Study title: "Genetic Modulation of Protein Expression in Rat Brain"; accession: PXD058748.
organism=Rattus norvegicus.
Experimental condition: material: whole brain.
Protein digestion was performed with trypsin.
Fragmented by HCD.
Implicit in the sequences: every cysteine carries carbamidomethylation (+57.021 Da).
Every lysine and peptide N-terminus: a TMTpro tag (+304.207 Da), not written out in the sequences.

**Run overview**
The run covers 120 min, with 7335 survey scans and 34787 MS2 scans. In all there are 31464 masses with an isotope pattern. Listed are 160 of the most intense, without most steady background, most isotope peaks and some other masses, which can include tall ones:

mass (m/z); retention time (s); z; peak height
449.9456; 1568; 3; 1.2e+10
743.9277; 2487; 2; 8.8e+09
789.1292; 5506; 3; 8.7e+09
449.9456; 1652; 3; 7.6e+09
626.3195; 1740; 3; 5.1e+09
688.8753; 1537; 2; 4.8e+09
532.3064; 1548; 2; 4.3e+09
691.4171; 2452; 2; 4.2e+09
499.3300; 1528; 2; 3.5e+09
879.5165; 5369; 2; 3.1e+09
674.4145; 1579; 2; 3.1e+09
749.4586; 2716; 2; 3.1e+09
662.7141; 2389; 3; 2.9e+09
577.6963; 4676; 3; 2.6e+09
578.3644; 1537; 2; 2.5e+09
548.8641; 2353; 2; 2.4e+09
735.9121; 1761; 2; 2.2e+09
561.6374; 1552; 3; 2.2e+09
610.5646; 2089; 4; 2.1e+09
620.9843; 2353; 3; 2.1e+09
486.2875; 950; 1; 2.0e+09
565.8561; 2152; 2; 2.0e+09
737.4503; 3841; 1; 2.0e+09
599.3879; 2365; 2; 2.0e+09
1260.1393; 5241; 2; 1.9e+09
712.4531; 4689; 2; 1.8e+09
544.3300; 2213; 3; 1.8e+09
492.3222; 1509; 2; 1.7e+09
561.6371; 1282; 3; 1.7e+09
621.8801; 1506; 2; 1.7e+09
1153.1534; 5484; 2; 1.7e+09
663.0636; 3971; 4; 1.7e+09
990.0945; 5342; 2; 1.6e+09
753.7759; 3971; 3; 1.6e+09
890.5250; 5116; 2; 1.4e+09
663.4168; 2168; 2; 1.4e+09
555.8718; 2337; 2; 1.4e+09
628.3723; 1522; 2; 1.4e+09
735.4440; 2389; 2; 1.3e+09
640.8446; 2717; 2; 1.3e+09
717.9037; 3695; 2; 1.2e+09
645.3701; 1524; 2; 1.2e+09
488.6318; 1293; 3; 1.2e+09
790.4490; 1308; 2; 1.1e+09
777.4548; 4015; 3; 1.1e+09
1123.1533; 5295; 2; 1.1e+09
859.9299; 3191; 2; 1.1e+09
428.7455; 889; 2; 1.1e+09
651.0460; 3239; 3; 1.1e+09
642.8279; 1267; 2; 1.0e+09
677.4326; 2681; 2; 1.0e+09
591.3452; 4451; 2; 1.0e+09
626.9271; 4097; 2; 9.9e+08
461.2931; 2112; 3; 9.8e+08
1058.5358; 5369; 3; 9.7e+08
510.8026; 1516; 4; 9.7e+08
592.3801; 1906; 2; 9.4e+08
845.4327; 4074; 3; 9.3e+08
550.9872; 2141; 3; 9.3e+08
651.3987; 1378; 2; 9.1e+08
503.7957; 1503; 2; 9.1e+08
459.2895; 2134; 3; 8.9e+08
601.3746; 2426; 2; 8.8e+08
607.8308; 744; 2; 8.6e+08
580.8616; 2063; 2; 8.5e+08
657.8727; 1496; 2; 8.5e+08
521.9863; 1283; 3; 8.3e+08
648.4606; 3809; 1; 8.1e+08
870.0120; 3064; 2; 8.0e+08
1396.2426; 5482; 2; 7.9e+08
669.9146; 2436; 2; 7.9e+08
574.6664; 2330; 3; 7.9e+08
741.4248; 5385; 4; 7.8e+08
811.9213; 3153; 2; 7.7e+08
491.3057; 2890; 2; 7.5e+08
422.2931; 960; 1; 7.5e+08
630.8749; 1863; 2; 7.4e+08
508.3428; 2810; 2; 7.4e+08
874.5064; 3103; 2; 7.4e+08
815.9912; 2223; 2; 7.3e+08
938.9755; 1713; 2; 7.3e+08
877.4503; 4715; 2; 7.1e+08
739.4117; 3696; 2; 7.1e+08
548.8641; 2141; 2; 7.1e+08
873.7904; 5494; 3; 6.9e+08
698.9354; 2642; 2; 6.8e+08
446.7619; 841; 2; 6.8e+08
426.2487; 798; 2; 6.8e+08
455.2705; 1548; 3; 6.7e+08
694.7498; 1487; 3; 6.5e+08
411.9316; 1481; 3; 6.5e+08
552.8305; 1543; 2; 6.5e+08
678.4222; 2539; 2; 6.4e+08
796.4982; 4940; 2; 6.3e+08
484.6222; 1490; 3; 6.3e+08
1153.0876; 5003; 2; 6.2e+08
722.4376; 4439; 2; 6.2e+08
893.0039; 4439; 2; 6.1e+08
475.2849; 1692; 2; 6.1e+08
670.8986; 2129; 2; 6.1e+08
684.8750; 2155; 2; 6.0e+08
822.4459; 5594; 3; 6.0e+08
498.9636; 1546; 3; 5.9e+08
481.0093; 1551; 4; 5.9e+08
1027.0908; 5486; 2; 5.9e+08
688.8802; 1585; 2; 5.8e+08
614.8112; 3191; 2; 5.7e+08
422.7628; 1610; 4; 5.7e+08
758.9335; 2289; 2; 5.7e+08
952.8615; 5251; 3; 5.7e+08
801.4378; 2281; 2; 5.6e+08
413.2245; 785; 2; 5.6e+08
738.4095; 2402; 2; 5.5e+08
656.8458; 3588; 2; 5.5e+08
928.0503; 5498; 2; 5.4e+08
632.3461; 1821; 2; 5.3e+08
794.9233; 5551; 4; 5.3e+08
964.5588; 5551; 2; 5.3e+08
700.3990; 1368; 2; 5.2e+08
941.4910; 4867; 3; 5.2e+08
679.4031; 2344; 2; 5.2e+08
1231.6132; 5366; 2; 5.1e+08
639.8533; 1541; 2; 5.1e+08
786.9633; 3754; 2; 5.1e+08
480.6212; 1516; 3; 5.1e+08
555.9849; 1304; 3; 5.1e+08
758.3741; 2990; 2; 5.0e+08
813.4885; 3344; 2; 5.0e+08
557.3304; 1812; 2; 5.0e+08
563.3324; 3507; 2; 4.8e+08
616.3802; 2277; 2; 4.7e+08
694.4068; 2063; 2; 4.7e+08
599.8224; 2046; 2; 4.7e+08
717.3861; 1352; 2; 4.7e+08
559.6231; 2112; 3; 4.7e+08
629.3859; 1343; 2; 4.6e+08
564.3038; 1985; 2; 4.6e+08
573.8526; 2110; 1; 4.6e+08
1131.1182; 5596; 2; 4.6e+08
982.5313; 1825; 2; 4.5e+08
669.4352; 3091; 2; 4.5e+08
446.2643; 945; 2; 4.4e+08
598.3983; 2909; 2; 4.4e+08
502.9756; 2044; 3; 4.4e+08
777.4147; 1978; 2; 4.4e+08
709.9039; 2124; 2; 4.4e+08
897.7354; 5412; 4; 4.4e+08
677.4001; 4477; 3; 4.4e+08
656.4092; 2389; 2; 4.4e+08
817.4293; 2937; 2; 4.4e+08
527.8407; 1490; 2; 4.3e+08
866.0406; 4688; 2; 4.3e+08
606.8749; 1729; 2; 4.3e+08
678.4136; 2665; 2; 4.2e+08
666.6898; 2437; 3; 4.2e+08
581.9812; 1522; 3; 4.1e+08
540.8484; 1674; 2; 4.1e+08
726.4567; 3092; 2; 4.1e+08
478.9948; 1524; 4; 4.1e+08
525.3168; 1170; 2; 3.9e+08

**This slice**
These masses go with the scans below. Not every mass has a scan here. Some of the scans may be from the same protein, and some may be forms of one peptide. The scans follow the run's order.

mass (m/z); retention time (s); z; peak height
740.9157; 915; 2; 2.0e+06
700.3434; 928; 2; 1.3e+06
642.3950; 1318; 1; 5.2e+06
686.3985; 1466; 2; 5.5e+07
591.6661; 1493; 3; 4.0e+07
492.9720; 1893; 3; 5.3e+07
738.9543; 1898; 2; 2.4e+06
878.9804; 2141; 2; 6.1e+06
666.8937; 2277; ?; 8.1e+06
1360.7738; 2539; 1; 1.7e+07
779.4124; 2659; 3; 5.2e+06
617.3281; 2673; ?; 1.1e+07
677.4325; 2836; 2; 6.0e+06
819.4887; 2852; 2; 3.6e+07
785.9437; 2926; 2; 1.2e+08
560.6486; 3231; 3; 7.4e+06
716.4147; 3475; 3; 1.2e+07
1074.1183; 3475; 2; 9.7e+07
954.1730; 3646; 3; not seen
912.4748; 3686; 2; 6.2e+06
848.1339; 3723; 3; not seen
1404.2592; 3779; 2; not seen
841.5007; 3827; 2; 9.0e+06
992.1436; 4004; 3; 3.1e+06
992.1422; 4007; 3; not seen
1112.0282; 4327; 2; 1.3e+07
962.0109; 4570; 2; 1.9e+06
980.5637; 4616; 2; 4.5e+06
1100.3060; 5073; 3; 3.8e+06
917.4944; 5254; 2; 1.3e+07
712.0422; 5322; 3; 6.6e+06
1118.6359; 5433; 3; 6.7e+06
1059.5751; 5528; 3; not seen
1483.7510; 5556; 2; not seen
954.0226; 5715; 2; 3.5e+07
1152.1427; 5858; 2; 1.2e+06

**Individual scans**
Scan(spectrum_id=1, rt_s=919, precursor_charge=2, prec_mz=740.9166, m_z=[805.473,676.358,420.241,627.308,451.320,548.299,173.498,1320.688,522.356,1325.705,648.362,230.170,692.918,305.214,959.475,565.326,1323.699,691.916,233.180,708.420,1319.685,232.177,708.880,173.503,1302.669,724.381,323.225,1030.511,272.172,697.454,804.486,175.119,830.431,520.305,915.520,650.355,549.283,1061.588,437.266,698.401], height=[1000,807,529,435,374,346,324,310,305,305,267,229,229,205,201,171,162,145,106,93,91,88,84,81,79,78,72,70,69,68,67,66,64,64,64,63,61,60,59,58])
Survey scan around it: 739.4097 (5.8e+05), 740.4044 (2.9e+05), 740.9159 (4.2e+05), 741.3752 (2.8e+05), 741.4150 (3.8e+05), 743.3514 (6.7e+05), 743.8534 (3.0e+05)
Matched peaks: [(305.214, "whole tag"), (420.241, "b1"), (451.320, "y1"), (520.305, "a2"), (522.356, "y2"), (548.299, "b2"), (648.362, "a3"), (676.358, "b3"), (708.420, "y4"), (805.473, "y5"), (830.431, "b5"), (915.520, "y6-18"), (959.475, "b6"), (1030.511, "b7"), (1061.588, "y7")]
Proposed peptide: DQQPGEAK
Assignment confidence: 99%

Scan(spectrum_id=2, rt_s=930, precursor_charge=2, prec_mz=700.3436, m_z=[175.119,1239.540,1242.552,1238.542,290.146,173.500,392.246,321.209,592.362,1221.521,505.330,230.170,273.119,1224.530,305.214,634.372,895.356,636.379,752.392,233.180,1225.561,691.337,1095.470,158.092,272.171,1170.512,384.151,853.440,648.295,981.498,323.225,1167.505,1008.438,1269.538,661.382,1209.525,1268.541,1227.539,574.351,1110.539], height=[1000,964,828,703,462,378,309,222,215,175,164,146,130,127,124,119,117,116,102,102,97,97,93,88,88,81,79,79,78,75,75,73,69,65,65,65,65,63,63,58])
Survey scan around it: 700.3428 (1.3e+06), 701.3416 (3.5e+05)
Matched peaks: [(158.092, "y1-17"), (175.119, "y1"), (273.119, "y2-17"), (290.146, "y2"), (305.214, "whole tag"), (392.246, "b1"), (505.330, "b2"), (574.351, "b3-18"), (592.362, "b3"), (648.295, "y5"), (691.337, "precursor-18^2+"), (752.392, "b4"), (853.440, "b5"), (895.356, "y7"), (981.498, "b6"), (1008.438, "y8"), (1110.539, "b7"), (1225.561, "b8")]
Proposed peptide: SLSCTQEDR
Assignment confidence: 99%

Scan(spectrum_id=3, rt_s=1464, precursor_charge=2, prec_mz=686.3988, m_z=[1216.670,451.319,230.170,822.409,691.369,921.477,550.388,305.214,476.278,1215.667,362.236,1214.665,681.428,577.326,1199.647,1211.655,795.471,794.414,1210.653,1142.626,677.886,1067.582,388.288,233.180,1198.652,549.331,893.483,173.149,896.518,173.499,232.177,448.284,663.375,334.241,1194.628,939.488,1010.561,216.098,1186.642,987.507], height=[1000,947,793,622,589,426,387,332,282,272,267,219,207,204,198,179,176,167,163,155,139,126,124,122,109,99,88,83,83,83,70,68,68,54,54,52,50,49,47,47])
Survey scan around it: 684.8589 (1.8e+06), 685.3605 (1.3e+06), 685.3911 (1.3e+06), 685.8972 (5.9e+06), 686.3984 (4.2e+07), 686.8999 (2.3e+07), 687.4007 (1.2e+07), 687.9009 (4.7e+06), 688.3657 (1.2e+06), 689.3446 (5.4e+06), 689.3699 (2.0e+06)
Matched peaks: [(216.098, "internal NT"), (305.214, "whole tag"), (334.241, "a1"), (362.236, "b1"), (448.284, "a2"), (451.319, "y1"), (476.278, "b2"), (549.331, "a3"), (550.388, "y2"), (577.326, "b3"), (663.375, "a4"), (677.886, "precursor-17^2+"), (681.428, "y3"), (691.369, "b4"), (794.414, "a5"), (795.471, "y4"), (822.409, "b5"), (893.483, "a6"), (896.518, "y5"), (921.477, "b6"), (1010.561, "y6")]
Proposed peptide: GNTNMVK
Assignment confidence: 99%

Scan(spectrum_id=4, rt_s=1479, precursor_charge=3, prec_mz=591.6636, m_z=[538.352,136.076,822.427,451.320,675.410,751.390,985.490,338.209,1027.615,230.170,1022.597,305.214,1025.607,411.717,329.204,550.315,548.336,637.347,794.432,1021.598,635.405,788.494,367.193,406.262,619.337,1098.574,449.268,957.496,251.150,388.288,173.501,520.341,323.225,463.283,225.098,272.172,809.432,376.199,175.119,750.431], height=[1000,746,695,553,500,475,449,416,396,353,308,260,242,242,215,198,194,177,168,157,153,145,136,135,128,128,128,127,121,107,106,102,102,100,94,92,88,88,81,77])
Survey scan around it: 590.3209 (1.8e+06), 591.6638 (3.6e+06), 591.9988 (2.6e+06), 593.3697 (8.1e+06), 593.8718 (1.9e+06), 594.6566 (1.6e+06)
Matched peaks: [(136.076, "imm(Y)"), (225.098, "internal HS"), (251.150, "internal LH"), (305.214, "whole tag"), (329.204, "y3-18^2+"), (338.209, "y3^2+"), (406.262, "b1"), (451.320, "y1"), (463.283, "b2"), (520.341, "y2-18"), (538.352, "y2"), (550.315, "b3"), (619.337, "b4-18"), (637.347, "b4"), (675.410, "y3"), (751.390, "b5"), (788.494, "y4"), (794.432, "a6"), (822.427, "b6"), (957.496, "a7"), (985.490, "b7"), (1022.597, "y6"), (1098.574, "b8")]
Proposed peptide: TGSSNAYLHSK
Assignment confidence: 99%

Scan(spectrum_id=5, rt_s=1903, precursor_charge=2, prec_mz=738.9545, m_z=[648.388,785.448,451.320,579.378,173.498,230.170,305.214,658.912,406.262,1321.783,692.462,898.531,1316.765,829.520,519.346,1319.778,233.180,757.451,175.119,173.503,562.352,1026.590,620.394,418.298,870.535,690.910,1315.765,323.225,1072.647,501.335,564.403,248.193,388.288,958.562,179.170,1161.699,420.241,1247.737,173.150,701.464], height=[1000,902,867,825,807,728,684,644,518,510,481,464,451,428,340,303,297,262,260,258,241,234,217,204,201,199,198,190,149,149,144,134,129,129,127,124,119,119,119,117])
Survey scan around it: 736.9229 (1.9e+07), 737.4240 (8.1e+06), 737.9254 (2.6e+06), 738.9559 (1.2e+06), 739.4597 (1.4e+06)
Matched peaks: [(305.214, "whole tag"), (406.262, "b1"), (451.320, "y1"), (501.335, "b2-18"), (519.346, "b2"), (620.394, "a3"), (648.388, "b3"), (701.464, "y3"), (829.520, "y4"), (958.562, "y5"), (1026.590, "b6")]
Proposed peptide: TIEQIHK
Assignment confidence: 90%

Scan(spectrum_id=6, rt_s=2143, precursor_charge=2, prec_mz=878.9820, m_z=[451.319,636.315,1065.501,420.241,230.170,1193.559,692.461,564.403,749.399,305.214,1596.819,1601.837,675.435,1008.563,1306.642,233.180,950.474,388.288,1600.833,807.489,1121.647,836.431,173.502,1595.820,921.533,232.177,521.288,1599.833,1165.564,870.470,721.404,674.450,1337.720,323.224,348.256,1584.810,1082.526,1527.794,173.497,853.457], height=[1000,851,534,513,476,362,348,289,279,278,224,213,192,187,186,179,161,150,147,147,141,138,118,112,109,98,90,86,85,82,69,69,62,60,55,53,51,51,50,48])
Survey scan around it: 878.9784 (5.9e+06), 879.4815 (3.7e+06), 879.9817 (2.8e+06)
Matched peaks: [(305.214, "whole tag"), (420.241, "b1"), (451.319, "y1"), (521.288, "b2"), (564.403, "y2"), (636.315, "b3"), (674.450, "y3-18"), (675.435, "y3-17"), (692.461, "y3"), (721.404, "a4"), (749.399, "b4"), (807.489, "y4"), (836.431, "b5"), (870.470, "precursor-17^2+"), (921.533, "y5"), (950.474, "b6"), (1008.563, "y6"), (1065.501, "b7"), (1121.647, "y7"), (1165.564, "a8"), (1193.559, "b8"), (1306.642, "b9"), (1337.720, "y9")]
Proposed peptide: DTDLSNDQIK
Assignment confidence: 99%

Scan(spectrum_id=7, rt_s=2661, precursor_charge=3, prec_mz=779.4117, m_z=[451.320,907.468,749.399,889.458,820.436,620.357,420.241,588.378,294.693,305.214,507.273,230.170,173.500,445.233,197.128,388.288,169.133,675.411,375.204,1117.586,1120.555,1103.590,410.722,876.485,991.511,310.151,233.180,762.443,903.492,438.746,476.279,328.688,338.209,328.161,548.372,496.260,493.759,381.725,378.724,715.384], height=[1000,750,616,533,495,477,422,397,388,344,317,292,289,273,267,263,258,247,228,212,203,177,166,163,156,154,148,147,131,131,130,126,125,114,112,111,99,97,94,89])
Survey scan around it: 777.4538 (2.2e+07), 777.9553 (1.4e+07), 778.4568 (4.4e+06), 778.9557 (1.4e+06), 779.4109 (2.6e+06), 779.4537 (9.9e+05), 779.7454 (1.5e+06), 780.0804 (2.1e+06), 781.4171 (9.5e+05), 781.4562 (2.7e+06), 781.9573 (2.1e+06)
Matched peaks: [(169.133, "internal PV-28"), (197.128, "internal PV"), (294.693, "y2^2+"), (305.214, "whole tag"), (338.209, "y3^2+"), (381.725, "y4^2+"), (420.241, "b1"), (438.746, "y5^2+"), (451.320, "y1"), (496.260, "y6^2+"), (507.273, "b2"), (588.378, "y2"), (620.357, "b3"), (675.411, "y3"), (715.384, "y10^2+"), (749.399, "b4"), (762.443, "y4"), (820.436, "b5"), (876.485, "y5"), (889.458, "b6-18"), (907.468, "b6"), (991.511, "y6"), (1103.590, "b8"), (1120.555, "y7")]
Proposed peptide: DSLEASPVLEDNSSHK
Assignment confidence: 99%

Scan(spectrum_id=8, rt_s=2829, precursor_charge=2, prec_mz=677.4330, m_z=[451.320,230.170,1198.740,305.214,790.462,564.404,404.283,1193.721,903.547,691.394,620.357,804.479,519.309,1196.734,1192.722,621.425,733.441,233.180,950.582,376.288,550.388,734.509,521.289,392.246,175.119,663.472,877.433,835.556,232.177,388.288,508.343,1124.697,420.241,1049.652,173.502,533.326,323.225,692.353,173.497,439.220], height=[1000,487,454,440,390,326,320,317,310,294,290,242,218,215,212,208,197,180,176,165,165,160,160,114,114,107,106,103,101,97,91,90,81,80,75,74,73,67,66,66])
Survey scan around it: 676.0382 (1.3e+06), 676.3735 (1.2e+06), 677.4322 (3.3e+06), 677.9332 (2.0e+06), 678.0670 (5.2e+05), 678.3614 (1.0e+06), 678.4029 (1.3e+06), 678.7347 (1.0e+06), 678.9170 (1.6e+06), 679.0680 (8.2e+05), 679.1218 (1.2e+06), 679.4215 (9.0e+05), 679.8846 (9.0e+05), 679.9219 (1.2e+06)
Matched peaks: [(305.214, "whole tag"), (376.288, "a1"), (404.283, "b1"), (451.320, "y1"), (519.309, "b2"), (564.404, "y2"), (620.357, "b3"), (663.472, "y3"), (691.394, "b4"), (734.509, "y4"), (790.462, "b5"), (835.556, "y5"), (903.547, "b6"), (950.582, "y6")]
Proposed peptide: VDTAVIK
Assignment confidence: 98%

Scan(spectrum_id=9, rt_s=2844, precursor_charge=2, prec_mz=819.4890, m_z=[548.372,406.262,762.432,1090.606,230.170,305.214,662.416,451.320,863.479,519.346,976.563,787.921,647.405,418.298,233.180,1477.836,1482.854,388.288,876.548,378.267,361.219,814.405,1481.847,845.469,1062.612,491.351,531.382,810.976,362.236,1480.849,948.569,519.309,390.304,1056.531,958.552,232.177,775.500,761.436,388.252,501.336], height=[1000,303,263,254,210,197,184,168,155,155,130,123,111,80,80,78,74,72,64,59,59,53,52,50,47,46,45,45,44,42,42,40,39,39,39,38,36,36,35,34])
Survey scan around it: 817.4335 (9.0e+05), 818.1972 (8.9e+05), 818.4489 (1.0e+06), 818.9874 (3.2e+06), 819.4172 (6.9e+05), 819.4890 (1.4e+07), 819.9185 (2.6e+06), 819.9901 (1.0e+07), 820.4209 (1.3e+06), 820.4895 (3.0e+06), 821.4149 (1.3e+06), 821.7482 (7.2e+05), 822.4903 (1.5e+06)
Matched peaks: [(305.214, "whole tag"), (378.267, "a1"), (388.252, "y4^2+"), (406.262, "b1"), (451.320, "y1"), (491.351, "a2"), (501.336, "b2-18"), (519.346, "b2"), (548.372, "y2"), (647.405, "b3"), (662.416, "y3"), (762.432, "b4"), (775.500, "y4"), (810.976, "precursor-17^2+"), (845.469, "b5-18"), (863.479, "b5"), (876.548, "y5"), (948.569, "a6"), (958.552, "b6-18"), (976.563, "b6"), (1062.612, "a7"), (1090.606, "b7")]
Proposed peptide: TIQDTLNPK
Assignment confidence: 60%
Lower-ranked matches: TLQDTLNPK (confidence 35%)
These differ only by I and L, which have the same mass.

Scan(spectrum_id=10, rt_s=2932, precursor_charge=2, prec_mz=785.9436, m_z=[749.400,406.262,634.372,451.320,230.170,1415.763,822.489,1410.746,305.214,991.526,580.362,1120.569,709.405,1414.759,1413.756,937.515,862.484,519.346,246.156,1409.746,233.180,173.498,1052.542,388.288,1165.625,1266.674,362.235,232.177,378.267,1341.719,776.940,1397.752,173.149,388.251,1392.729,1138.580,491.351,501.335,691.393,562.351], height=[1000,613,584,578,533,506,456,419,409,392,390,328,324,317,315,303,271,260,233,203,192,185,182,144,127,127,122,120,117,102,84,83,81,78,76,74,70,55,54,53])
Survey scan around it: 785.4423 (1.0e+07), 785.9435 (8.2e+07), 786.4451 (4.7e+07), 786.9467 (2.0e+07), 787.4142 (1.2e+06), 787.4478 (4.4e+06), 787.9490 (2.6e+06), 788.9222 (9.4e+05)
Matched peaks: [(305.214, "whole tag"), (378.267, "a1"), (406.262, "b1"), (451.320, "y1"), (491.351, "a2"), (501.335, "b2-18"), (519.346, "b2"), (562.351, "y2-18"), (580.362, "y2"), (634.372, "b3"), (691.393, "y3-18"), (709.405, "y3"), (749.400, "b4"), (776.940, "precursor-18^2+"), (822.489, "y4"), (862.484, "b5"), (937.515, "y5"), (991.526, "b6"), (1052.542, "y6"), (1120.569, "b7"), (1165.625, "y7")]
Proposed peptide: TIDDLEEK
Assignment confidence: 99%

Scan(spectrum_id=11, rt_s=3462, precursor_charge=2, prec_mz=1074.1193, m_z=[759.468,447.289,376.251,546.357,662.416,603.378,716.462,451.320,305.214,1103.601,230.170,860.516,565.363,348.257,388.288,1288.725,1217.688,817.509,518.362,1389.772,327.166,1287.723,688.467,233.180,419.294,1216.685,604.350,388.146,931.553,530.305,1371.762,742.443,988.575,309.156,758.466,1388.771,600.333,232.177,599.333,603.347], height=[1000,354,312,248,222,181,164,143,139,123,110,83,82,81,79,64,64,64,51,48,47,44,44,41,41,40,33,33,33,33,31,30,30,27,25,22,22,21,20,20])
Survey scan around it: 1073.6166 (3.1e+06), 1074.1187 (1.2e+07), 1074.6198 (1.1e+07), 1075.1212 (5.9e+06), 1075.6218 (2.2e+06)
Matched peaks: [(305.214, "whole tag"), (309.156, "internal PPN"), (348.257, "a1"), (376.251, "b1"), (388.146, "internal TGND"), (419.294, "a2"), (447.289, "b2"), (451.320, "y1"), (518.362, "a3"), (546.357, "b3"), (565.363, "y2"), (603.378, "b4"), (662.416, "y3"), (688.467, "a5"), (716.462, "b5"), (742.443, "y4-17"), (759.468, "y4"), (817.509, "b6"), (860.516, "y5"), (931.553, "y6"), (988.575, "b8"), (1103.601, "b9"), (1216.685, "b10"), (1287.723, "b11"), (1288.725, "b11 isotope"), (1388.771, "b12")]
Proposed peptide: AAVGLTGNDIATPPNK
Assignment confidence: 99%

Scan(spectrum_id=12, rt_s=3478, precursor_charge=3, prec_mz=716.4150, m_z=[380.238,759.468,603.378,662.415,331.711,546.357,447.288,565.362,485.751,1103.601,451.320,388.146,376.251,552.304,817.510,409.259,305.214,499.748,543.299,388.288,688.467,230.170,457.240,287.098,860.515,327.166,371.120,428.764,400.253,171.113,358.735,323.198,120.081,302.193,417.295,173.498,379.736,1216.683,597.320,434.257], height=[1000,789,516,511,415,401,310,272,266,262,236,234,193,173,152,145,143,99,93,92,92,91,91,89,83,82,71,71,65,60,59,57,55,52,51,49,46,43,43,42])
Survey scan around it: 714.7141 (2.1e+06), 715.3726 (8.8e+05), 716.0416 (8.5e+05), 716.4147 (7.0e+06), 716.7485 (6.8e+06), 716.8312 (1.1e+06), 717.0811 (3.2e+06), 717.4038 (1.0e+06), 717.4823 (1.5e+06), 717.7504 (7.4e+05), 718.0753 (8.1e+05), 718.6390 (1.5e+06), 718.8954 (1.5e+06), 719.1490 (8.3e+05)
Same neutral mass as scan 11, in a different charge state and at about the same time. Shared peaks include that scan's b6, b9, b10, y1, y2, y3, y4 and y5.
Matched peaks: [(171.113, "internal AV"), (287.098, "internal GND"), (305.214, "whole tag"), (323.198, "y3-17^2+"), (331.711, "y3^2+"), (376.251, "b1"), (380.238, "y4^2+"), (388.146, "internal TGND"), (447.288, "b2"), (451.320, "y1"), (546.357, "b3"), (565.362, "y2"), (603.378, "b4"), (662.415, "y3"), (759.468, "y4"), (817.510, "b6"), (860.515, "y5"), (1103.601, "b9"), (1216.683, "b10")]
Proposed peptide: AAVGLTGNDIATPPNK
Assignment confidence: 99%

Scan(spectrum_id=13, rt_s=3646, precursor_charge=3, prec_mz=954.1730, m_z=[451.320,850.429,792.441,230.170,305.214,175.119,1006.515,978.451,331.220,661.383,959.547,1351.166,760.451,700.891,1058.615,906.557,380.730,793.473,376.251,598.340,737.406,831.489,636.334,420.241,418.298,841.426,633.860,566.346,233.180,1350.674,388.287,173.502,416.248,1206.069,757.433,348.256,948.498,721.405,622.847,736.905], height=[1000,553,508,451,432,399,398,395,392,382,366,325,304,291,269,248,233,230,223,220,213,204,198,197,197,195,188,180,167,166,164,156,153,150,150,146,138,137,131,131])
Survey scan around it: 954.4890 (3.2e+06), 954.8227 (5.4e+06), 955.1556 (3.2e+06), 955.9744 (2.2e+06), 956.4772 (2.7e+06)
Matched peaks: [(175.119, "y1"), (305.214, "whole tag"), (331.220, "y2"), (418.298, "b1"), (700.891, "y13^2+"), (721.405, "b4"), (757.433, "y6"), (792.441, "b5"), (948.498, "precursor-17^3+")]
Proposed peptide: ISESAPEAEELPPIAHGAPITDRR
Assignment confidence: 90%
Looks chimeric with: DLGAVAQVHAENGDIVEEEQK/3 at m/z 953.84, with y1 451.320, b4 661.383, b5 760.451, b6 831.489, b7 959.547, b8 1058.615

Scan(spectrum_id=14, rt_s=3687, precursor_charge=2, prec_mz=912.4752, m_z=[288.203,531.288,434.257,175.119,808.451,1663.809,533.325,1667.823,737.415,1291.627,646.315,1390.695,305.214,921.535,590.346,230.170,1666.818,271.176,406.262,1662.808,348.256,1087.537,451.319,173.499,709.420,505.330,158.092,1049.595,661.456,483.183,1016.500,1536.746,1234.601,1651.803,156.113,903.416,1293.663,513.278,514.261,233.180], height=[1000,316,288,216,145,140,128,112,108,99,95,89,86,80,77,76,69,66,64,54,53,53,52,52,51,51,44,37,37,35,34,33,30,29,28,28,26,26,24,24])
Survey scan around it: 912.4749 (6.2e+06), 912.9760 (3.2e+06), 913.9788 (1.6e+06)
Matched peaks: [(158.092, "y1-17"), (175.119, "y1"), (271.176, "y2-17"), (288.203, "y2"), (305.214, "whole tag"), (406.262, "a1"), (434.257, "b1"), (505.330, "a2"), (513.278, "y4-18"), (514.261, "y4-17"), (531.288, "y4"), (533.325, "b2"), (590.346, "b3"), (646.315, "y5"), (709.420, "a4"), (737.415, "b4"), (808.451, "b5"), (903.416, "y7"), (921.535, "b6"), (1016.500, "y8"), (1049.595, "b7"), (1087.537, "y9"), (1234.601, "y10"), (1291.627, "y11"), (1293.663, "b9"), (1390.695, "y12"), (1536.746, "b11")]
Proposed peptide: EVGFALQEDQDIR
Assignment confidence: 99%

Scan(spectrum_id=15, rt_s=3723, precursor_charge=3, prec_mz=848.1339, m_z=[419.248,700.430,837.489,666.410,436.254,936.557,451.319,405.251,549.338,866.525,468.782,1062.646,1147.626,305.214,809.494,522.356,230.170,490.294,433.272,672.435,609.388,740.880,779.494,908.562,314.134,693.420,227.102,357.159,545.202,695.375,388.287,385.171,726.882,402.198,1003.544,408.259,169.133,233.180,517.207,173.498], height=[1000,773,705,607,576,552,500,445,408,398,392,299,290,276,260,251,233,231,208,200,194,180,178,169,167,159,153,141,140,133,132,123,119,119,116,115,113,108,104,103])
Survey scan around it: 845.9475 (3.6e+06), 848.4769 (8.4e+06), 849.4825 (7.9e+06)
Matched peaks: [(227.102, "internal PE"), (305.214, "whole tag"), (314.134, "internal PES"), (357.159, "internal CPV"), (385.171, "internal PESA"), (419.248, "b5^2+"), (433.272, "b1"), (451.319, "y1"), (468.782, "b6^2+"), (490.294, "b2"), (522.356, "y2"), (545.202, "internal PESAC"), (609.388, "y3"), (666.410, "y4"), (672.435, "a4"), (700.430, "b4"), (740.880, "b11^2+"), (779.494, "y5"), (809.494, "a5"), (837.489, "b5"), (866.525, "y6"), (908.562, "a6"), (936.557, "b6"), (1062.646, "y8")]
Proposed peptide: QGPLHVPESACPVSLGSAK
Assignment confidence: 99%

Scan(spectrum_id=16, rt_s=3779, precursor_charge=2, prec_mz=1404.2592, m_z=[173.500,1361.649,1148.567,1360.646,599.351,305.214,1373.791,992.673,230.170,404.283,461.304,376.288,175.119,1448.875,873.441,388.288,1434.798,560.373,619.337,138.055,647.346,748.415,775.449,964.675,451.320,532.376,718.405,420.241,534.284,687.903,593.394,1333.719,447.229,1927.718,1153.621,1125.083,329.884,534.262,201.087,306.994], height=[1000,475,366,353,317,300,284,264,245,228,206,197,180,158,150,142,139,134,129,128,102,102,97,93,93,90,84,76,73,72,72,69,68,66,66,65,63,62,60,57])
Matched peaks: [(175.119, "y1"), (305.214, "whole tag"), (376.288, "a1"), (404.283, "b1"), (447.229, "y5"), (461.304, "b2"), (532.376, "a3"), (534.262, "y6"), (560.373, "b3"), (647.346, "y7"), (873.441, "y9"), (964.675, "a4"), (992.673, "b4"), (1148.567, "y11"), (1360.646, "y13"), (1361.649, "y13 isotope")]
Proposed peptide: VGVKPVGSDPDFQPELSGAGSR
Assignment confidence: 99%

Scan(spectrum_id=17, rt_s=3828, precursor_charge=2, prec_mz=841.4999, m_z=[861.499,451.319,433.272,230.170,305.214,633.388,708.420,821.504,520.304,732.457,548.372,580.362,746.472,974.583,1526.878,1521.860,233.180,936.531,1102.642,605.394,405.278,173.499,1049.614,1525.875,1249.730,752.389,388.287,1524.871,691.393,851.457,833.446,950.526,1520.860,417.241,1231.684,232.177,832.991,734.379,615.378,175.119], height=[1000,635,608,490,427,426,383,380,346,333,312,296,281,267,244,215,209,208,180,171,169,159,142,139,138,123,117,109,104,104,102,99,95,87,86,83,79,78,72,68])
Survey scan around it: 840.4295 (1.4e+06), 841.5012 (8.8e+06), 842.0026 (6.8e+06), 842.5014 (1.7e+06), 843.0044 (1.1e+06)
Matched peaks: [(305.214, "whole tag"), (405.278, "a1"), (433.272, "b1"), (451.319, "y1"), (520.304, "b2"), (605.394, "a3"), (615.378, "b3-18"), (633.388, "b3"), (691.393, "y3-17"), (708.420, "y3"), (746.472, "b4"), (821.504, "y4"), (832.991, "precursor-17^2+"), (861.499, "b5"), (936.531, "y5"), (974.583, "b6"), (1049.614, "y6"), (1231.684, "b8"), (1249.730, "y8")]
Proposed peptide: QSLIDLEQK
Assignment confidence: 70%
Lower-ranked matches: QSLIDELQK (confidence 5%); something else (confidence 25%)
These differ by one swap of neighbours.

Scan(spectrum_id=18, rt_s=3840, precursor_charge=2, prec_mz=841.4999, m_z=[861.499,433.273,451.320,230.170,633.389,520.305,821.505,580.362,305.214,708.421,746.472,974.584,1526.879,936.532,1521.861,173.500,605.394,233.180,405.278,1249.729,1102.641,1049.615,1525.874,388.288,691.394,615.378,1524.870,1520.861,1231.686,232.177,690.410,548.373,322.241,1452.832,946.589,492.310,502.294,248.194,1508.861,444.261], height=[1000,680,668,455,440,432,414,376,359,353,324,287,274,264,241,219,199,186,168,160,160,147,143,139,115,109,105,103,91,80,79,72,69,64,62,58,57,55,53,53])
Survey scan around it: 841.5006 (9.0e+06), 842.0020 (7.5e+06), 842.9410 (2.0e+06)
Matched peaks: [(305.214, "whole tag"), (405.278, "a1"), (433.273, "b1"), (451.320, "y1"), (492.310, "a2"), (502.294, "b2-18"), (520.305, "b2"), (605.394, "a3"), (615.378, "b3-18"), (633.389, "b3"), (690.410, "y3-18"), (691.394, "y3-17"), (708.421, "y3"), (746.472, "b4"), (821.505, "y4"), (861.499, "b5"), (936.532, "y5"), (946.589, "a6"), (974.584, "b6"), (1049.615, "y6"), (1231.686, "b8"), (1249.729, "y8")]
Proposed peptide: QSLIDLEQK
Assignment confidence: 75%
Lower-ranked matches: something else (confidence 25%)

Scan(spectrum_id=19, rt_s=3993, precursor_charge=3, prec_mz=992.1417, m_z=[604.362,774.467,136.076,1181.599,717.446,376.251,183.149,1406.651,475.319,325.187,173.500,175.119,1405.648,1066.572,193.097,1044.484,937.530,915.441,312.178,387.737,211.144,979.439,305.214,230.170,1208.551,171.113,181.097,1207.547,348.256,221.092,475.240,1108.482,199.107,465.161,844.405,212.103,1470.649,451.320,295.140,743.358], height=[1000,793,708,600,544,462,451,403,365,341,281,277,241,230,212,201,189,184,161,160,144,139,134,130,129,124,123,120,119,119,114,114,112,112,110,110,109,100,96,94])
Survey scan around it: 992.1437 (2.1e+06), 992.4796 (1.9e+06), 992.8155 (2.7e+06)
Matched peaks: [(136.076, "imm(Y)"), (171.113, "internal IG"), (175.119, "y1"), (181.097, "internal PT-18"), (183.149, "internal PI-28"), (193.097, "internal GY-28"), (199.107, "internal PT"), (211.144, "internal PI"), (212.103, "internal NP"), (221.092, "internal GY"), (305.214, "whole tag"), (312.178, "y2"), (325.187, "internal PIN"), (348.256, "a1"), (376.251, "b1"), (465.161, "internal GYED"), (475.240, "y3"), (475.319, "b2"), (604.362, "b3"), (717.446, "b4"), (743.358, "y6-64"), (774.467, "b5"), (844.405, "y7-64"), (915.441, "y8-64"), (937.530, "b6"), (979.439, "y8"), (1044.484, "y9-64"), (1066.572, "b7"), (1108.482, "y9"), (1181.599, "b8"), (1207.547, "y10-64"), (1208.551, "y10-64 isotope"), (1405.648, "y12-64"), (1406.651, "y12-64 isotope")]
Proposed peptide: AVEIGYEDPINPTYEATNAM(+15.99)YHR
Assignment confidence: 99%

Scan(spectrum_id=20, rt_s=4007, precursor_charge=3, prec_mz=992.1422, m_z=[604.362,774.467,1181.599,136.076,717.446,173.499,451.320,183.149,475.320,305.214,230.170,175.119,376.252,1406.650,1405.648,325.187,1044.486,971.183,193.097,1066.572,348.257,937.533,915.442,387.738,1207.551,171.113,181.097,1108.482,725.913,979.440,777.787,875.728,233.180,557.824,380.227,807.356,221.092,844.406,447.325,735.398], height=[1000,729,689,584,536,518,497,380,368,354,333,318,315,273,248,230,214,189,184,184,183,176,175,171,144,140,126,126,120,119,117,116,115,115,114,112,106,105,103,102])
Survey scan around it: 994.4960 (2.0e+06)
Same precursor as scan 19 and at about the same time. The peaks in common include scan 19's b4, b5, b6, b7, b8, y1, y8 and y9.
Matched peaks: [(136.076, "imm(Y)"), (171.113, "internal IG"), (175.119, "y1"), (193.097, "internal GY-28"), (221.092, "internal GY"), (305.214, "whole tag"), (325.187, "internal PIN"), (348.257, "a1"), (376.252, "b1"), (447.325, "a2"), (475.320, "b2"), (604.362, "b3"), (717.446, "b4"), (774.467, "b5"), (807.356, "y6"), (844.406, "y7-64"), (915.442, "y8-64"), (937.533, "b6"), (979.440, "y8"), (1044.486, "y9-64"), (1066.572, "b7"), (1108.482, "y9"), (1181.599, "b8"), (1207.551, "y10-64"), (1405.648, "y12-64"), (1406.650, "y12-64 isotope")]
Proposed peptide: AVEIGYEDPINPTYEATNAM(+15.99)YHR
Assignment confidence: 99%

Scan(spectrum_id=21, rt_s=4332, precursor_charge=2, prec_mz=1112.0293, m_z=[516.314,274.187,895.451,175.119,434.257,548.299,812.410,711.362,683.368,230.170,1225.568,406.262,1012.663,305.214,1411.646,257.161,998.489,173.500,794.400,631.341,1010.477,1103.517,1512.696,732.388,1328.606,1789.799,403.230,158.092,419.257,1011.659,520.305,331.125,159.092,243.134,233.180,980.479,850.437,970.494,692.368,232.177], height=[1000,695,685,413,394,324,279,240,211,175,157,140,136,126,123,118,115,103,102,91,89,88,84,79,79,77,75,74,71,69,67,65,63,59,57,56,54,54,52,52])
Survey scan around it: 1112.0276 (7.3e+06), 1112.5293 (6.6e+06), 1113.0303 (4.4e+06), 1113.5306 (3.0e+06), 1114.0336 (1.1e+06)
Matched peaks: [(158.092, "y1-17"), (159.092, "imm(W)"), (175.119, "y1"), (243.134, "internal LE"), (257.161, "y2-17"), (274.187, "y2"), (305.214, "whole tag"), (331.125, "internal SQD"), (403.230, "y3"), (406.262, "a1"), (434.257, "b1"), (516.314, "y4"), (520.305, "a2"), (548.299, "b2"), (631.341, "y5"), (683.368, "a3"), (711.362, "b3"), (732.388, "y6"), (794.400, "b4-18"), (812.410, "b4"), (895.451, "y7"), (970.494, "a5"), (980.479, "b5-18"), (998.489, "b5"), (1010.477, "y8"), (1103.517, "precursor-17^2+"), (1225.568, "y10"), (1328.606, "b8"), (1411.646, "y11"), (1512.696, "y12"), (1789.799, "y14")]
Proposed peptide: ENYTWSQDYTDLEVR
Assignment confidence: 99%

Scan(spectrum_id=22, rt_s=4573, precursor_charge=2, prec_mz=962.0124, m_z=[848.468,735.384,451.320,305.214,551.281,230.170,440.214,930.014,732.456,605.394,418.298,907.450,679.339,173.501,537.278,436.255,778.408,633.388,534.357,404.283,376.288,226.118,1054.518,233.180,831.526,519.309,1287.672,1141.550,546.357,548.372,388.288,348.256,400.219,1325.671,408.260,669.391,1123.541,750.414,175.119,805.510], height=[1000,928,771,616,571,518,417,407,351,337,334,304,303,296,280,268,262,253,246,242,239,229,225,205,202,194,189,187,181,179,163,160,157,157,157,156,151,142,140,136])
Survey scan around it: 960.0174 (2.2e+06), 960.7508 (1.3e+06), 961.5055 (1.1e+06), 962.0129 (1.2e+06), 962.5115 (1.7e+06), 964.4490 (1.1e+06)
Matched peaks: [(305.214, "whole tag"), (408.260, "a1"), (436.255, "b1"), (451.320, "y1"), (534.357, "y2-64"), (551.281, "b2"), (605.394, "y3-64"), (669.391, "y3"), (679.339, "b3"), (735.384, "y10-18^2+"), (750.414, "a4"), (778.408, "b4"), (805.510, "y5-64"), (907.450, "b5"), (930.014, "precursor-64^2+"), (1054.518, "b6"), (1123.541, "b7-18"), (1141.550, "b7"), (1325.671, "b9")]
Proposed peptide: MDQVEFSIAM(+15.99)K
Assignment confidence: 99%

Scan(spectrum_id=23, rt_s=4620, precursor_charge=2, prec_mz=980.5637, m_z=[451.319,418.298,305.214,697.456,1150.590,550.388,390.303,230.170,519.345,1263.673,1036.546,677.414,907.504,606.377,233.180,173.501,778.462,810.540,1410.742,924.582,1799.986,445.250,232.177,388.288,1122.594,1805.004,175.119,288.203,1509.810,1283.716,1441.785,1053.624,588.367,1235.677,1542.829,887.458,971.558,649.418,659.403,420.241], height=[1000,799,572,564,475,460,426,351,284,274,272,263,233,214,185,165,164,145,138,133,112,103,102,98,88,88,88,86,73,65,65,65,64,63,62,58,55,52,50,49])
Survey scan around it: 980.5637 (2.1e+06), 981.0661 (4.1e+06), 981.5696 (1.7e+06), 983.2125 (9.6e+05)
Matched peaks: [(305.214, "whole tag"), (390.303, "a1"), (418.298, "b1"), (451.319, "y1"), (519.345, "b2"), (550.388, "y2"), (588.367, "b3-18"), (606.377, "b3"), (649.418, "a4"), (659.403, "b4-18"), (677.414, "b4"), (697.456, "y3"), (778.462, "b5"), (810.540, "y4"), (907.504, "b6"), (924.582, "y5"), (971.558, "precursor-18^2+"), (1036.546, "b7"), (1053.624, "y6"), (1122.594, "a8"), (1150.590, "b8"), (1235.677, "a9"), (1263.673, "b9"), (1283.716, "y8"), (1410.742, "b10"), (1441.785, "y10"), (1509.810, "b11"), (1542.829, "y11")]
Proposed peptide: ITSATEENIFVK
Assignment confidence: 99%

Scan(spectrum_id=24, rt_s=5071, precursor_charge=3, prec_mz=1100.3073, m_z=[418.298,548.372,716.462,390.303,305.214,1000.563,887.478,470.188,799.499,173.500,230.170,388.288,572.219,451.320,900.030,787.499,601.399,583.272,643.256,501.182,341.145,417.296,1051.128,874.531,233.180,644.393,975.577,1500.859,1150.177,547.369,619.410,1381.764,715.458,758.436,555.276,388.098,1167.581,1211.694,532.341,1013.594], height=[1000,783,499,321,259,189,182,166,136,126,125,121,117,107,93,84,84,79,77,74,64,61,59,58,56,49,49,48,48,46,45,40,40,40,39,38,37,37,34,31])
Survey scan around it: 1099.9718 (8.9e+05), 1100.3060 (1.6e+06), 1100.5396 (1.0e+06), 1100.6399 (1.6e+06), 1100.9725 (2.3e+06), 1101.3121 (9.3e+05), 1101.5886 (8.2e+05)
Matched peaks: [(305.214, "whole tag"), (341.145, "internal PEN"), (390.303, "a1"), (418.298, "b1"), (451.320, "y1"), (470.188, "internal PENE"), (548.372, "y2"), (583.272, "internal PENEI"), (601.399, "y3-18"), (619.410, "y3"), (644.393, "b3"), (716.462, "y4"), (758.436, "b4"), (787.499, "y5"), (799.499, "internal PTPAK"), (874.531, "y6"), (887.478, "b5"), (900.030, "b11^2+"), (975.577, "y7"), (1000.563, "b6"), (1051.128, "y15^2+"), (1150.177, "y17^2+"), (1500.859, "y12")]
Proposed peptide: IPENEIPTPAKPVTDLTSAPAPK
Assignment confidence: 99%

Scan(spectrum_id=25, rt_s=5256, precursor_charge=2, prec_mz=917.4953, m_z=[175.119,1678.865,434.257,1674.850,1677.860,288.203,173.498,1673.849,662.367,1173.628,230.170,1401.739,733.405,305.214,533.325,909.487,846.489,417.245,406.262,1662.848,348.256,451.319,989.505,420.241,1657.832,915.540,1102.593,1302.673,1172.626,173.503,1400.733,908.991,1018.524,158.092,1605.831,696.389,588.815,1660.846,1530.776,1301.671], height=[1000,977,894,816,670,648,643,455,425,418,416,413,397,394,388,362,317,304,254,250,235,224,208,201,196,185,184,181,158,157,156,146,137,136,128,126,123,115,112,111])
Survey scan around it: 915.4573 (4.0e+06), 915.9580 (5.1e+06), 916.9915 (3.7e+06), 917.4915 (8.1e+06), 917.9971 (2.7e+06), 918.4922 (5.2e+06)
Matched peaks: [(158.092, "y1-17"), (175.119, "y1"), (288.203, "y2"), (305.214, "whole tag"), (406.262, "a1"), (417.245, "y3"), (434.257, "b1"), (533.325, "b2"), (662.367, "b3"), (733.405, "b4"), (846.489, "b5"), (908.991, "precursor-17^2+"), (1172.626, "y10"), (1301.671, "y11"), (1400.733, "y12")]
Proposed peptide: EVEALNNTLEELR
Assignment confidence: 99%

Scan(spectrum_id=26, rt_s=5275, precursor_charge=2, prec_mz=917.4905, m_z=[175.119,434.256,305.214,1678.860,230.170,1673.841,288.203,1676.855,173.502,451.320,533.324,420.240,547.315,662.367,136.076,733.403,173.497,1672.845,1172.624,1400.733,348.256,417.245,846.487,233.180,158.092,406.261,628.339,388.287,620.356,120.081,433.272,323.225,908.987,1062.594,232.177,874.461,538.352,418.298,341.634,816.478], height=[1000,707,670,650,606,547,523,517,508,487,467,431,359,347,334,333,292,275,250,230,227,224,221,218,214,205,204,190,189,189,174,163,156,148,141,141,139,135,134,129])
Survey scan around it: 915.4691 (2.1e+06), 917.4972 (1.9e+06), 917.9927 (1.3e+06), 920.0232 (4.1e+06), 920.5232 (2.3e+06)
Same precursor as scan 25 and at about the same time. Recurring here: scan 25's b3, b4, b5, y1, y2, y3, y10 and y12.
Matched peaks: [(158.092, "y1-17"), (175.119, "y1"), (288.203, "y2"), (305.214, "whole tag"), (406.261, "a1"), (417.245, "y3"), (434.256, "b1"), (533.324, "b2"), (662.367, "b3"), (733.403, "b4"), (846.487, "b5"), (874.461, "y7"), (908.987, "precursor-17^2+"), (1172.624, "y10"), (1400.733, "y12")]
Proposed peptide: EVEALNNTLEELR
Assignment confidence: 90%

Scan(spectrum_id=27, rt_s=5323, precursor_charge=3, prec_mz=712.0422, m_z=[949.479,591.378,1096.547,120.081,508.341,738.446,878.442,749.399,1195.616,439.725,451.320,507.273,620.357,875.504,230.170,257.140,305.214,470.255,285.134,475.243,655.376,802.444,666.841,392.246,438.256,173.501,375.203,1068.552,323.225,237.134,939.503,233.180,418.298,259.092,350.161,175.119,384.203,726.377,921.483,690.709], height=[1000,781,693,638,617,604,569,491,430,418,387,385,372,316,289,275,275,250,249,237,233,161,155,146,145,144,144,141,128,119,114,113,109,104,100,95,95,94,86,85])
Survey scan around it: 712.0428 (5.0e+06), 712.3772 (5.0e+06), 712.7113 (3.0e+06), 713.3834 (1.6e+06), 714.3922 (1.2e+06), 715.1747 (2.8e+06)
Matched peaks: [(120.081, "imm(F)"), (237.134, "internal VH"), (257.140, "internal HF-28"), (259.092, "internal EE"), (285.134, "internal HF"), (305.214, "whole tag"), (384.203, "internal FVH"), (392.246, "b1"), (438.256, "y5-64^2+"), (451.320, "y1"), (470.255, "y5^2+"), (507.273, "b2"), (508.341, "y2"), (591.378, "y3-64"), (620.357, "b3"), (655.376, "y3"), (666.841, "b9^2+"), (690.709, "precursor-64^3+"), (738.446, "y4-64"), (749.399, "b4"), (802.444, "y4"), (875.504, "y5-64"), (878.442, "b5"), (921.483, "a6"), (939.503, "y5"), (949.479, "b6"), (1068.552, "a7"), (1096.547, "b7"), (1195.616, "b8")]
Proposed peptide: SDLEEAFVHFM(+15.99)GK
Assignment confidence: 99%

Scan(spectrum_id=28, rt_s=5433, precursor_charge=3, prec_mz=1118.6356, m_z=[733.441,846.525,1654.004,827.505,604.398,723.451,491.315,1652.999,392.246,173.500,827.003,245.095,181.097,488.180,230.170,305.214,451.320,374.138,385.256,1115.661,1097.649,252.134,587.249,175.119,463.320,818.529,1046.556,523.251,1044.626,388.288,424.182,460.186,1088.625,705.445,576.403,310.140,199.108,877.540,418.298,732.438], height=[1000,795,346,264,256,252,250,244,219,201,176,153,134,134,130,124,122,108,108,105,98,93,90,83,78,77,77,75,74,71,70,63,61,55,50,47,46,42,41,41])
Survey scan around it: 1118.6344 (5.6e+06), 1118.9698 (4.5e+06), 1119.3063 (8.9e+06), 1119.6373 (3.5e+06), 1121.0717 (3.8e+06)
Matched peaks: [(175.119, "y1"), (181.097, "internal PT-18"), (199.108, "internal PT"), (245.095, "internal PM(+15.99)"), (305.214, "whole tag"), (374.138, "internal PM(+15.99)E"), (385.256, "y3"), (392.246, "b1"), (463.320, "a2"), (488.180, "internal PM(+15.99)EN"), (491.315, "b2"), (576.403, "a3"), (587.249, "internal PM(+15.99)ENV"), (604.398, "b3"), (705.445, "a4"), (723.451, "y6"), (733.441, "b4"), (818.529, "a5"), (827.003, "y12^2+"), (827.505, "y12^2+ isotope"), (846.525, "b5"), (1044.626, "b7"), (1097.649, "b8-18"), (1115.661, "b8"), (1652.999, "y12"), (1654.004, "y12 isotope")]
Proposed peptide: SVIEIPTAPM(+15.99)ENVPSAEIKPQIPIR
Assignment confidence: 90%

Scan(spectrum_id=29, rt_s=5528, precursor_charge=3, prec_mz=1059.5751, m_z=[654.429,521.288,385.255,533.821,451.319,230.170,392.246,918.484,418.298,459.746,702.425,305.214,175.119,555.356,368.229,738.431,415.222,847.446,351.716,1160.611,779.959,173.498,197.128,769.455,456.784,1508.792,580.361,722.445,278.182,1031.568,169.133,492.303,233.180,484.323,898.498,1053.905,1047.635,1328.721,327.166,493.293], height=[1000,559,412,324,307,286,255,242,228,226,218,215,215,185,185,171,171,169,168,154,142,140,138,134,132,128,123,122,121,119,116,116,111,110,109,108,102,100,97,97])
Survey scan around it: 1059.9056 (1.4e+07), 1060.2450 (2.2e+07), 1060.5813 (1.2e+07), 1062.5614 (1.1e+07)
Matched peaks: [(169.133, "internal VP-28"), (175.119, "y1"), (197.128, "internal VP"), (305.214, "whole tag"), (327.166, "internal PTQ"), (368.229, "y3-17"), (385.255, "y3"), (392.246, "b1"), (484.323, "y4"), (493.293, "a2"), (521.288, "b2"), (654.429, "y6"), (722.445, "y10^2+"), (769.455, "y7"), (779.959, "y11^2+"), (847.446, "b5"), (898.498, "y8"), (918.484, "b6"), (1031.568, "b7"), (1053.905, "precursor-17^3+"), (1160.611, "b8"), (1328.721, "y21^2+")]
Proposed peptide: SEPTQALELTEDDIKEDGIVPLR
Assignment confidence: 99%

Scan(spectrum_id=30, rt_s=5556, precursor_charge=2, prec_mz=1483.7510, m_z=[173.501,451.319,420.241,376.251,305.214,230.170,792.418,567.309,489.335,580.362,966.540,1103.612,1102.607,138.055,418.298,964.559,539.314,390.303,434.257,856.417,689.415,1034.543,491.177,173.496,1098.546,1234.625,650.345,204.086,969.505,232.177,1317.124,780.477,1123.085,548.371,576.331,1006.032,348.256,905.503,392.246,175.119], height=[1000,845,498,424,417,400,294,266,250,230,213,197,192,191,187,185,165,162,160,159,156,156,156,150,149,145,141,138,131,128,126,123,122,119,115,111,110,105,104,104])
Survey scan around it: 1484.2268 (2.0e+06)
Matched peaks: [(305.214, "whole tag"), (392.246, "a1"), (420.241, "b1"), (451.319, "y1"), (491.177, "internal PYDD"), (539.314, "a2"), (567.309, "b2"), (580.362, "y2"), (650.345, "b3-64"), (780.477, "y4"), (792.418, "b5-64"), (856.417, "b5"), (905.503, "b6-64"), (966.540, "y6"), (969.505, "b6"), (1034.543, "b7-64"), (1098.546, "b7"), (1234.625, "b9-64")]
Proposed peptide: DFM(+15.99)AALEAEPYDDIVGETVEK
Assignment confidence: 90%

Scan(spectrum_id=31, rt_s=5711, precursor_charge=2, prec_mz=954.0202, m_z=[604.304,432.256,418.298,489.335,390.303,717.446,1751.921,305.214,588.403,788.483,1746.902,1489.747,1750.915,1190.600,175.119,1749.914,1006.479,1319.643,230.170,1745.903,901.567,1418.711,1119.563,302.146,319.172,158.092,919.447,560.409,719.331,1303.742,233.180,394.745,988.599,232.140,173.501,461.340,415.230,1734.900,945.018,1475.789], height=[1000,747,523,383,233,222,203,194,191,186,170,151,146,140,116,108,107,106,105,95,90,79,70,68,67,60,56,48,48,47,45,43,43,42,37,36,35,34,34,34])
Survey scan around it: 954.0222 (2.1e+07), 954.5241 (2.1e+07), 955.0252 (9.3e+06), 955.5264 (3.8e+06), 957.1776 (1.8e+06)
Matched peaks: [(158.092, "y1-17"), (175.119, "y1"), (232.140, "y2"), (302.146, "y3-17"), (305.214, "whole tag"), (319.172, "y3"), (390.303, "a1"), (415.230, "y4-17"), (418.298, "b1"), (432.256, "y4"), (461.340, "a2"), (489.335, "b2"), (560.409, "a3"), (588.403, "b3"), (604.304, "y6"), (717.446, "b4"), (719.331, "y7"), (788.483, "b5"), (901.567, "b6"), (919.447, "y9"), (945.018, "precursor-18^2+"), (988.599, "b7"), (1006.479, "y10"), (1119.563, "y11"), (1190.600, "y12"), (1303.742, "b10"), (1319.643, "y13"), (1418.711, "y14"), (1475.789, "b12"), (1489.747, "y15")]
Proposed peptide: LAVEALSSLDGDLSGR
Assignment confidence: 99%

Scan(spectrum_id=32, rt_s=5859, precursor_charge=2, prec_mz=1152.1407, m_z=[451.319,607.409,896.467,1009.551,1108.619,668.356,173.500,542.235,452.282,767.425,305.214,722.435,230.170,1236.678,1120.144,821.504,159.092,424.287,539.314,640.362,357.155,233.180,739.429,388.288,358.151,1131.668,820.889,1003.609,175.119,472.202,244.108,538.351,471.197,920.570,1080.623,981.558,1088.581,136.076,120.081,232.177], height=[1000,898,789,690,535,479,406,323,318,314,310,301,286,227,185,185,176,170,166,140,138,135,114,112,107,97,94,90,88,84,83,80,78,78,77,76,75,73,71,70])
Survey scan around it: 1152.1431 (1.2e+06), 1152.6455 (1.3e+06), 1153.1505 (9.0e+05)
Matched peaks: [(120.081, "imm(F)"), (305.214, "whole tag"), (424.287, "a1"), (451.319, "y1"), (452.282, "b1"), (539.314, "b2"), (607.409, "y3"), (640.362, "a3"), (668.356, "b3"), (722.435, "y4"), (739.429, "a4"), (767.425, "b4"), (821.504, "y5"), (896.467, "b5"), (920.570, "y6"), (981.558, "a6"), (1003.609, "y7-64"), (1009.551, "b6"), (1080.623, "a7"), (1108.619, "b7"), (1120.144, "precursor-64^2+"), (1131.668, "y8-64"), (1236.678, "b8")]
Proposed peptide: FSEVELVQM(+15.99)VVDGVK
Assignment confidence: 99%

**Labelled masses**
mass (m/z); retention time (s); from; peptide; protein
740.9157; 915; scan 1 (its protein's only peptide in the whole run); DQQPGEAK; Stk11ip (rests on one peptide)
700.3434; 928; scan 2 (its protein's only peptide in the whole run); SLSCTQEDR; Slc9a7 (rests on one peptide)
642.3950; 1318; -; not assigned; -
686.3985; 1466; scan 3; GNTNMVK; Ank2
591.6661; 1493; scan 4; TGSSNAYLHSK; Kcnd3
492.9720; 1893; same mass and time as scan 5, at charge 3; TIEQIHK; Eif4g3
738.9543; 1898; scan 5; TIEQIHK; Eif4g3
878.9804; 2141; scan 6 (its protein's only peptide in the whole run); DTDLSNDQIK; Rbm12b (rests on one peptide)
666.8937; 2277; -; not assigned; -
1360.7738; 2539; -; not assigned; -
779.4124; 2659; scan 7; DSLEASPVLEDNSSHK; Ank2
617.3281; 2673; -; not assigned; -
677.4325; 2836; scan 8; VDTAVIK; Eif4g3
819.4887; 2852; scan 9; TIQDTLNPK (I or L uncertain); Itsn1
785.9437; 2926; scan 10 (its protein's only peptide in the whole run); TIDDLEEK; Tpm4 (rests on one peptide)
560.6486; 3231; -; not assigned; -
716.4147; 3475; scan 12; AAVGLTGNDIATPPNK; Map4
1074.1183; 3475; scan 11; AAVGLTGNDIATPPNK; Map4
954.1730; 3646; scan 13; ISESAPEAEELPPIAHGAPITDRR; Impact
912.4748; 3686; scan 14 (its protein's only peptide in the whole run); EVGFALQEDQDIR; Dock10 (rests on one peptide)
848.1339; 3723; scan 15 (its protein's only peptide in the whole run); QGPLHVPESACPVSLGSAK; Psd3 (rests on one peptide)
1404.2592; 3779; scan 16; VGVKPVGSDPDFQPELSGAGSR; Txnl1
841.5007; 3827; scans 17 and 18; QSLIDLEQK (uncertain); -
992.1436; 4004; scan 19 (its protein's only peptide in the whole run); AVEIGYEDPINPTYEATNAM(+15.99)YHR; Prodh (rests on one peptide)
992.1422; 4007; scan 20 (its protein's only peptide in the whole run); AVEIGYEDPINPTYEATNAM(+15.99)YHR; Prodh (rests on one peptide)
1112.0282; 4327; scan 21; ENYTWSQDYTDLEVR; Nudcd3
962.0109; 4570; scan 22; MDQVEFSIAM(+15.99)K; Itsn1
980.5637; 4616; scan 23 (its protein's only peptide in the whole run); ITSATEENIFVK; C5 (rests on one peptide)
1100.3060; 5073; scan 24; IPENEIPTPAKPVTDLTSAPAPK; Itsn1
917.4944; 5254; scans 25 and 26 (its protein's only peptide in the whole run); EVEALNNTLEELR; Fam184a (rests on one peptide)
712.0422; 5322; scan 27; SDLEEAFVHFM(+15.99)GK; Adpgk
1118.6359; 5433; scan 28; SVIEIPTAPM(+15.99)ENVPSAEIKPQIPIR; Ank2
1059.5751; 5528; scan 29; SEPTQALELTEDDIKEDGIVPLR; Txnl1
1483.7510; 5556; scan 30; DFM(+15.99)AALEAEPYDDIVGETVEK; Map4
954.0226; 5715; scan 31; LAVEALSSLDGDLSGR; Ckb
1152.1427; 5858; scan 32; FSEVELVQM(+15.99)VVDGVK; Ckb

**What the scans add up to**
- Scans 3, 7 and 28: 3 peptides of Ankyrin 2 (Ank2, A0A0G2KAS9). These scans cover residues 292-298, 2447-2462 and 3290-3314 of its 4013 residues.
- Scans 5 and 8: 2 peptides of Eukaryotic translation initiation factor 4 gamma, 3 (Eif4g3, A0A8I6A378). These scans cover residues 1180-1186 and 1668-1674 of its 1769 residues.
- Scans 9, 22 and 24: 3 peptides of Intersectin-1 (Itsn1, Q9WVE9). These scans cover residues 73-83, 796-818 and 1626-1634 of its 1713 residues.
- Scans 11, 12 and 30: 2 peptides of Microtubule-associated protein (Map4, A0A8I6ART8). These scans cover residues 24-44 and 1724-1739 of its 2207 residues.
- Scans 16 and 29: 2 peptides of Thioredoxin-like protein 1 (Txnl1, Q920J4). These scans cover residues 2-23 and 212-234 of its 289 residues.
- Scans 31 and 32: 2 peptides of Creatine kinase B-type (Ckb, P07335). These scans cover residues 157-172 and 344-358 of its 381 residues.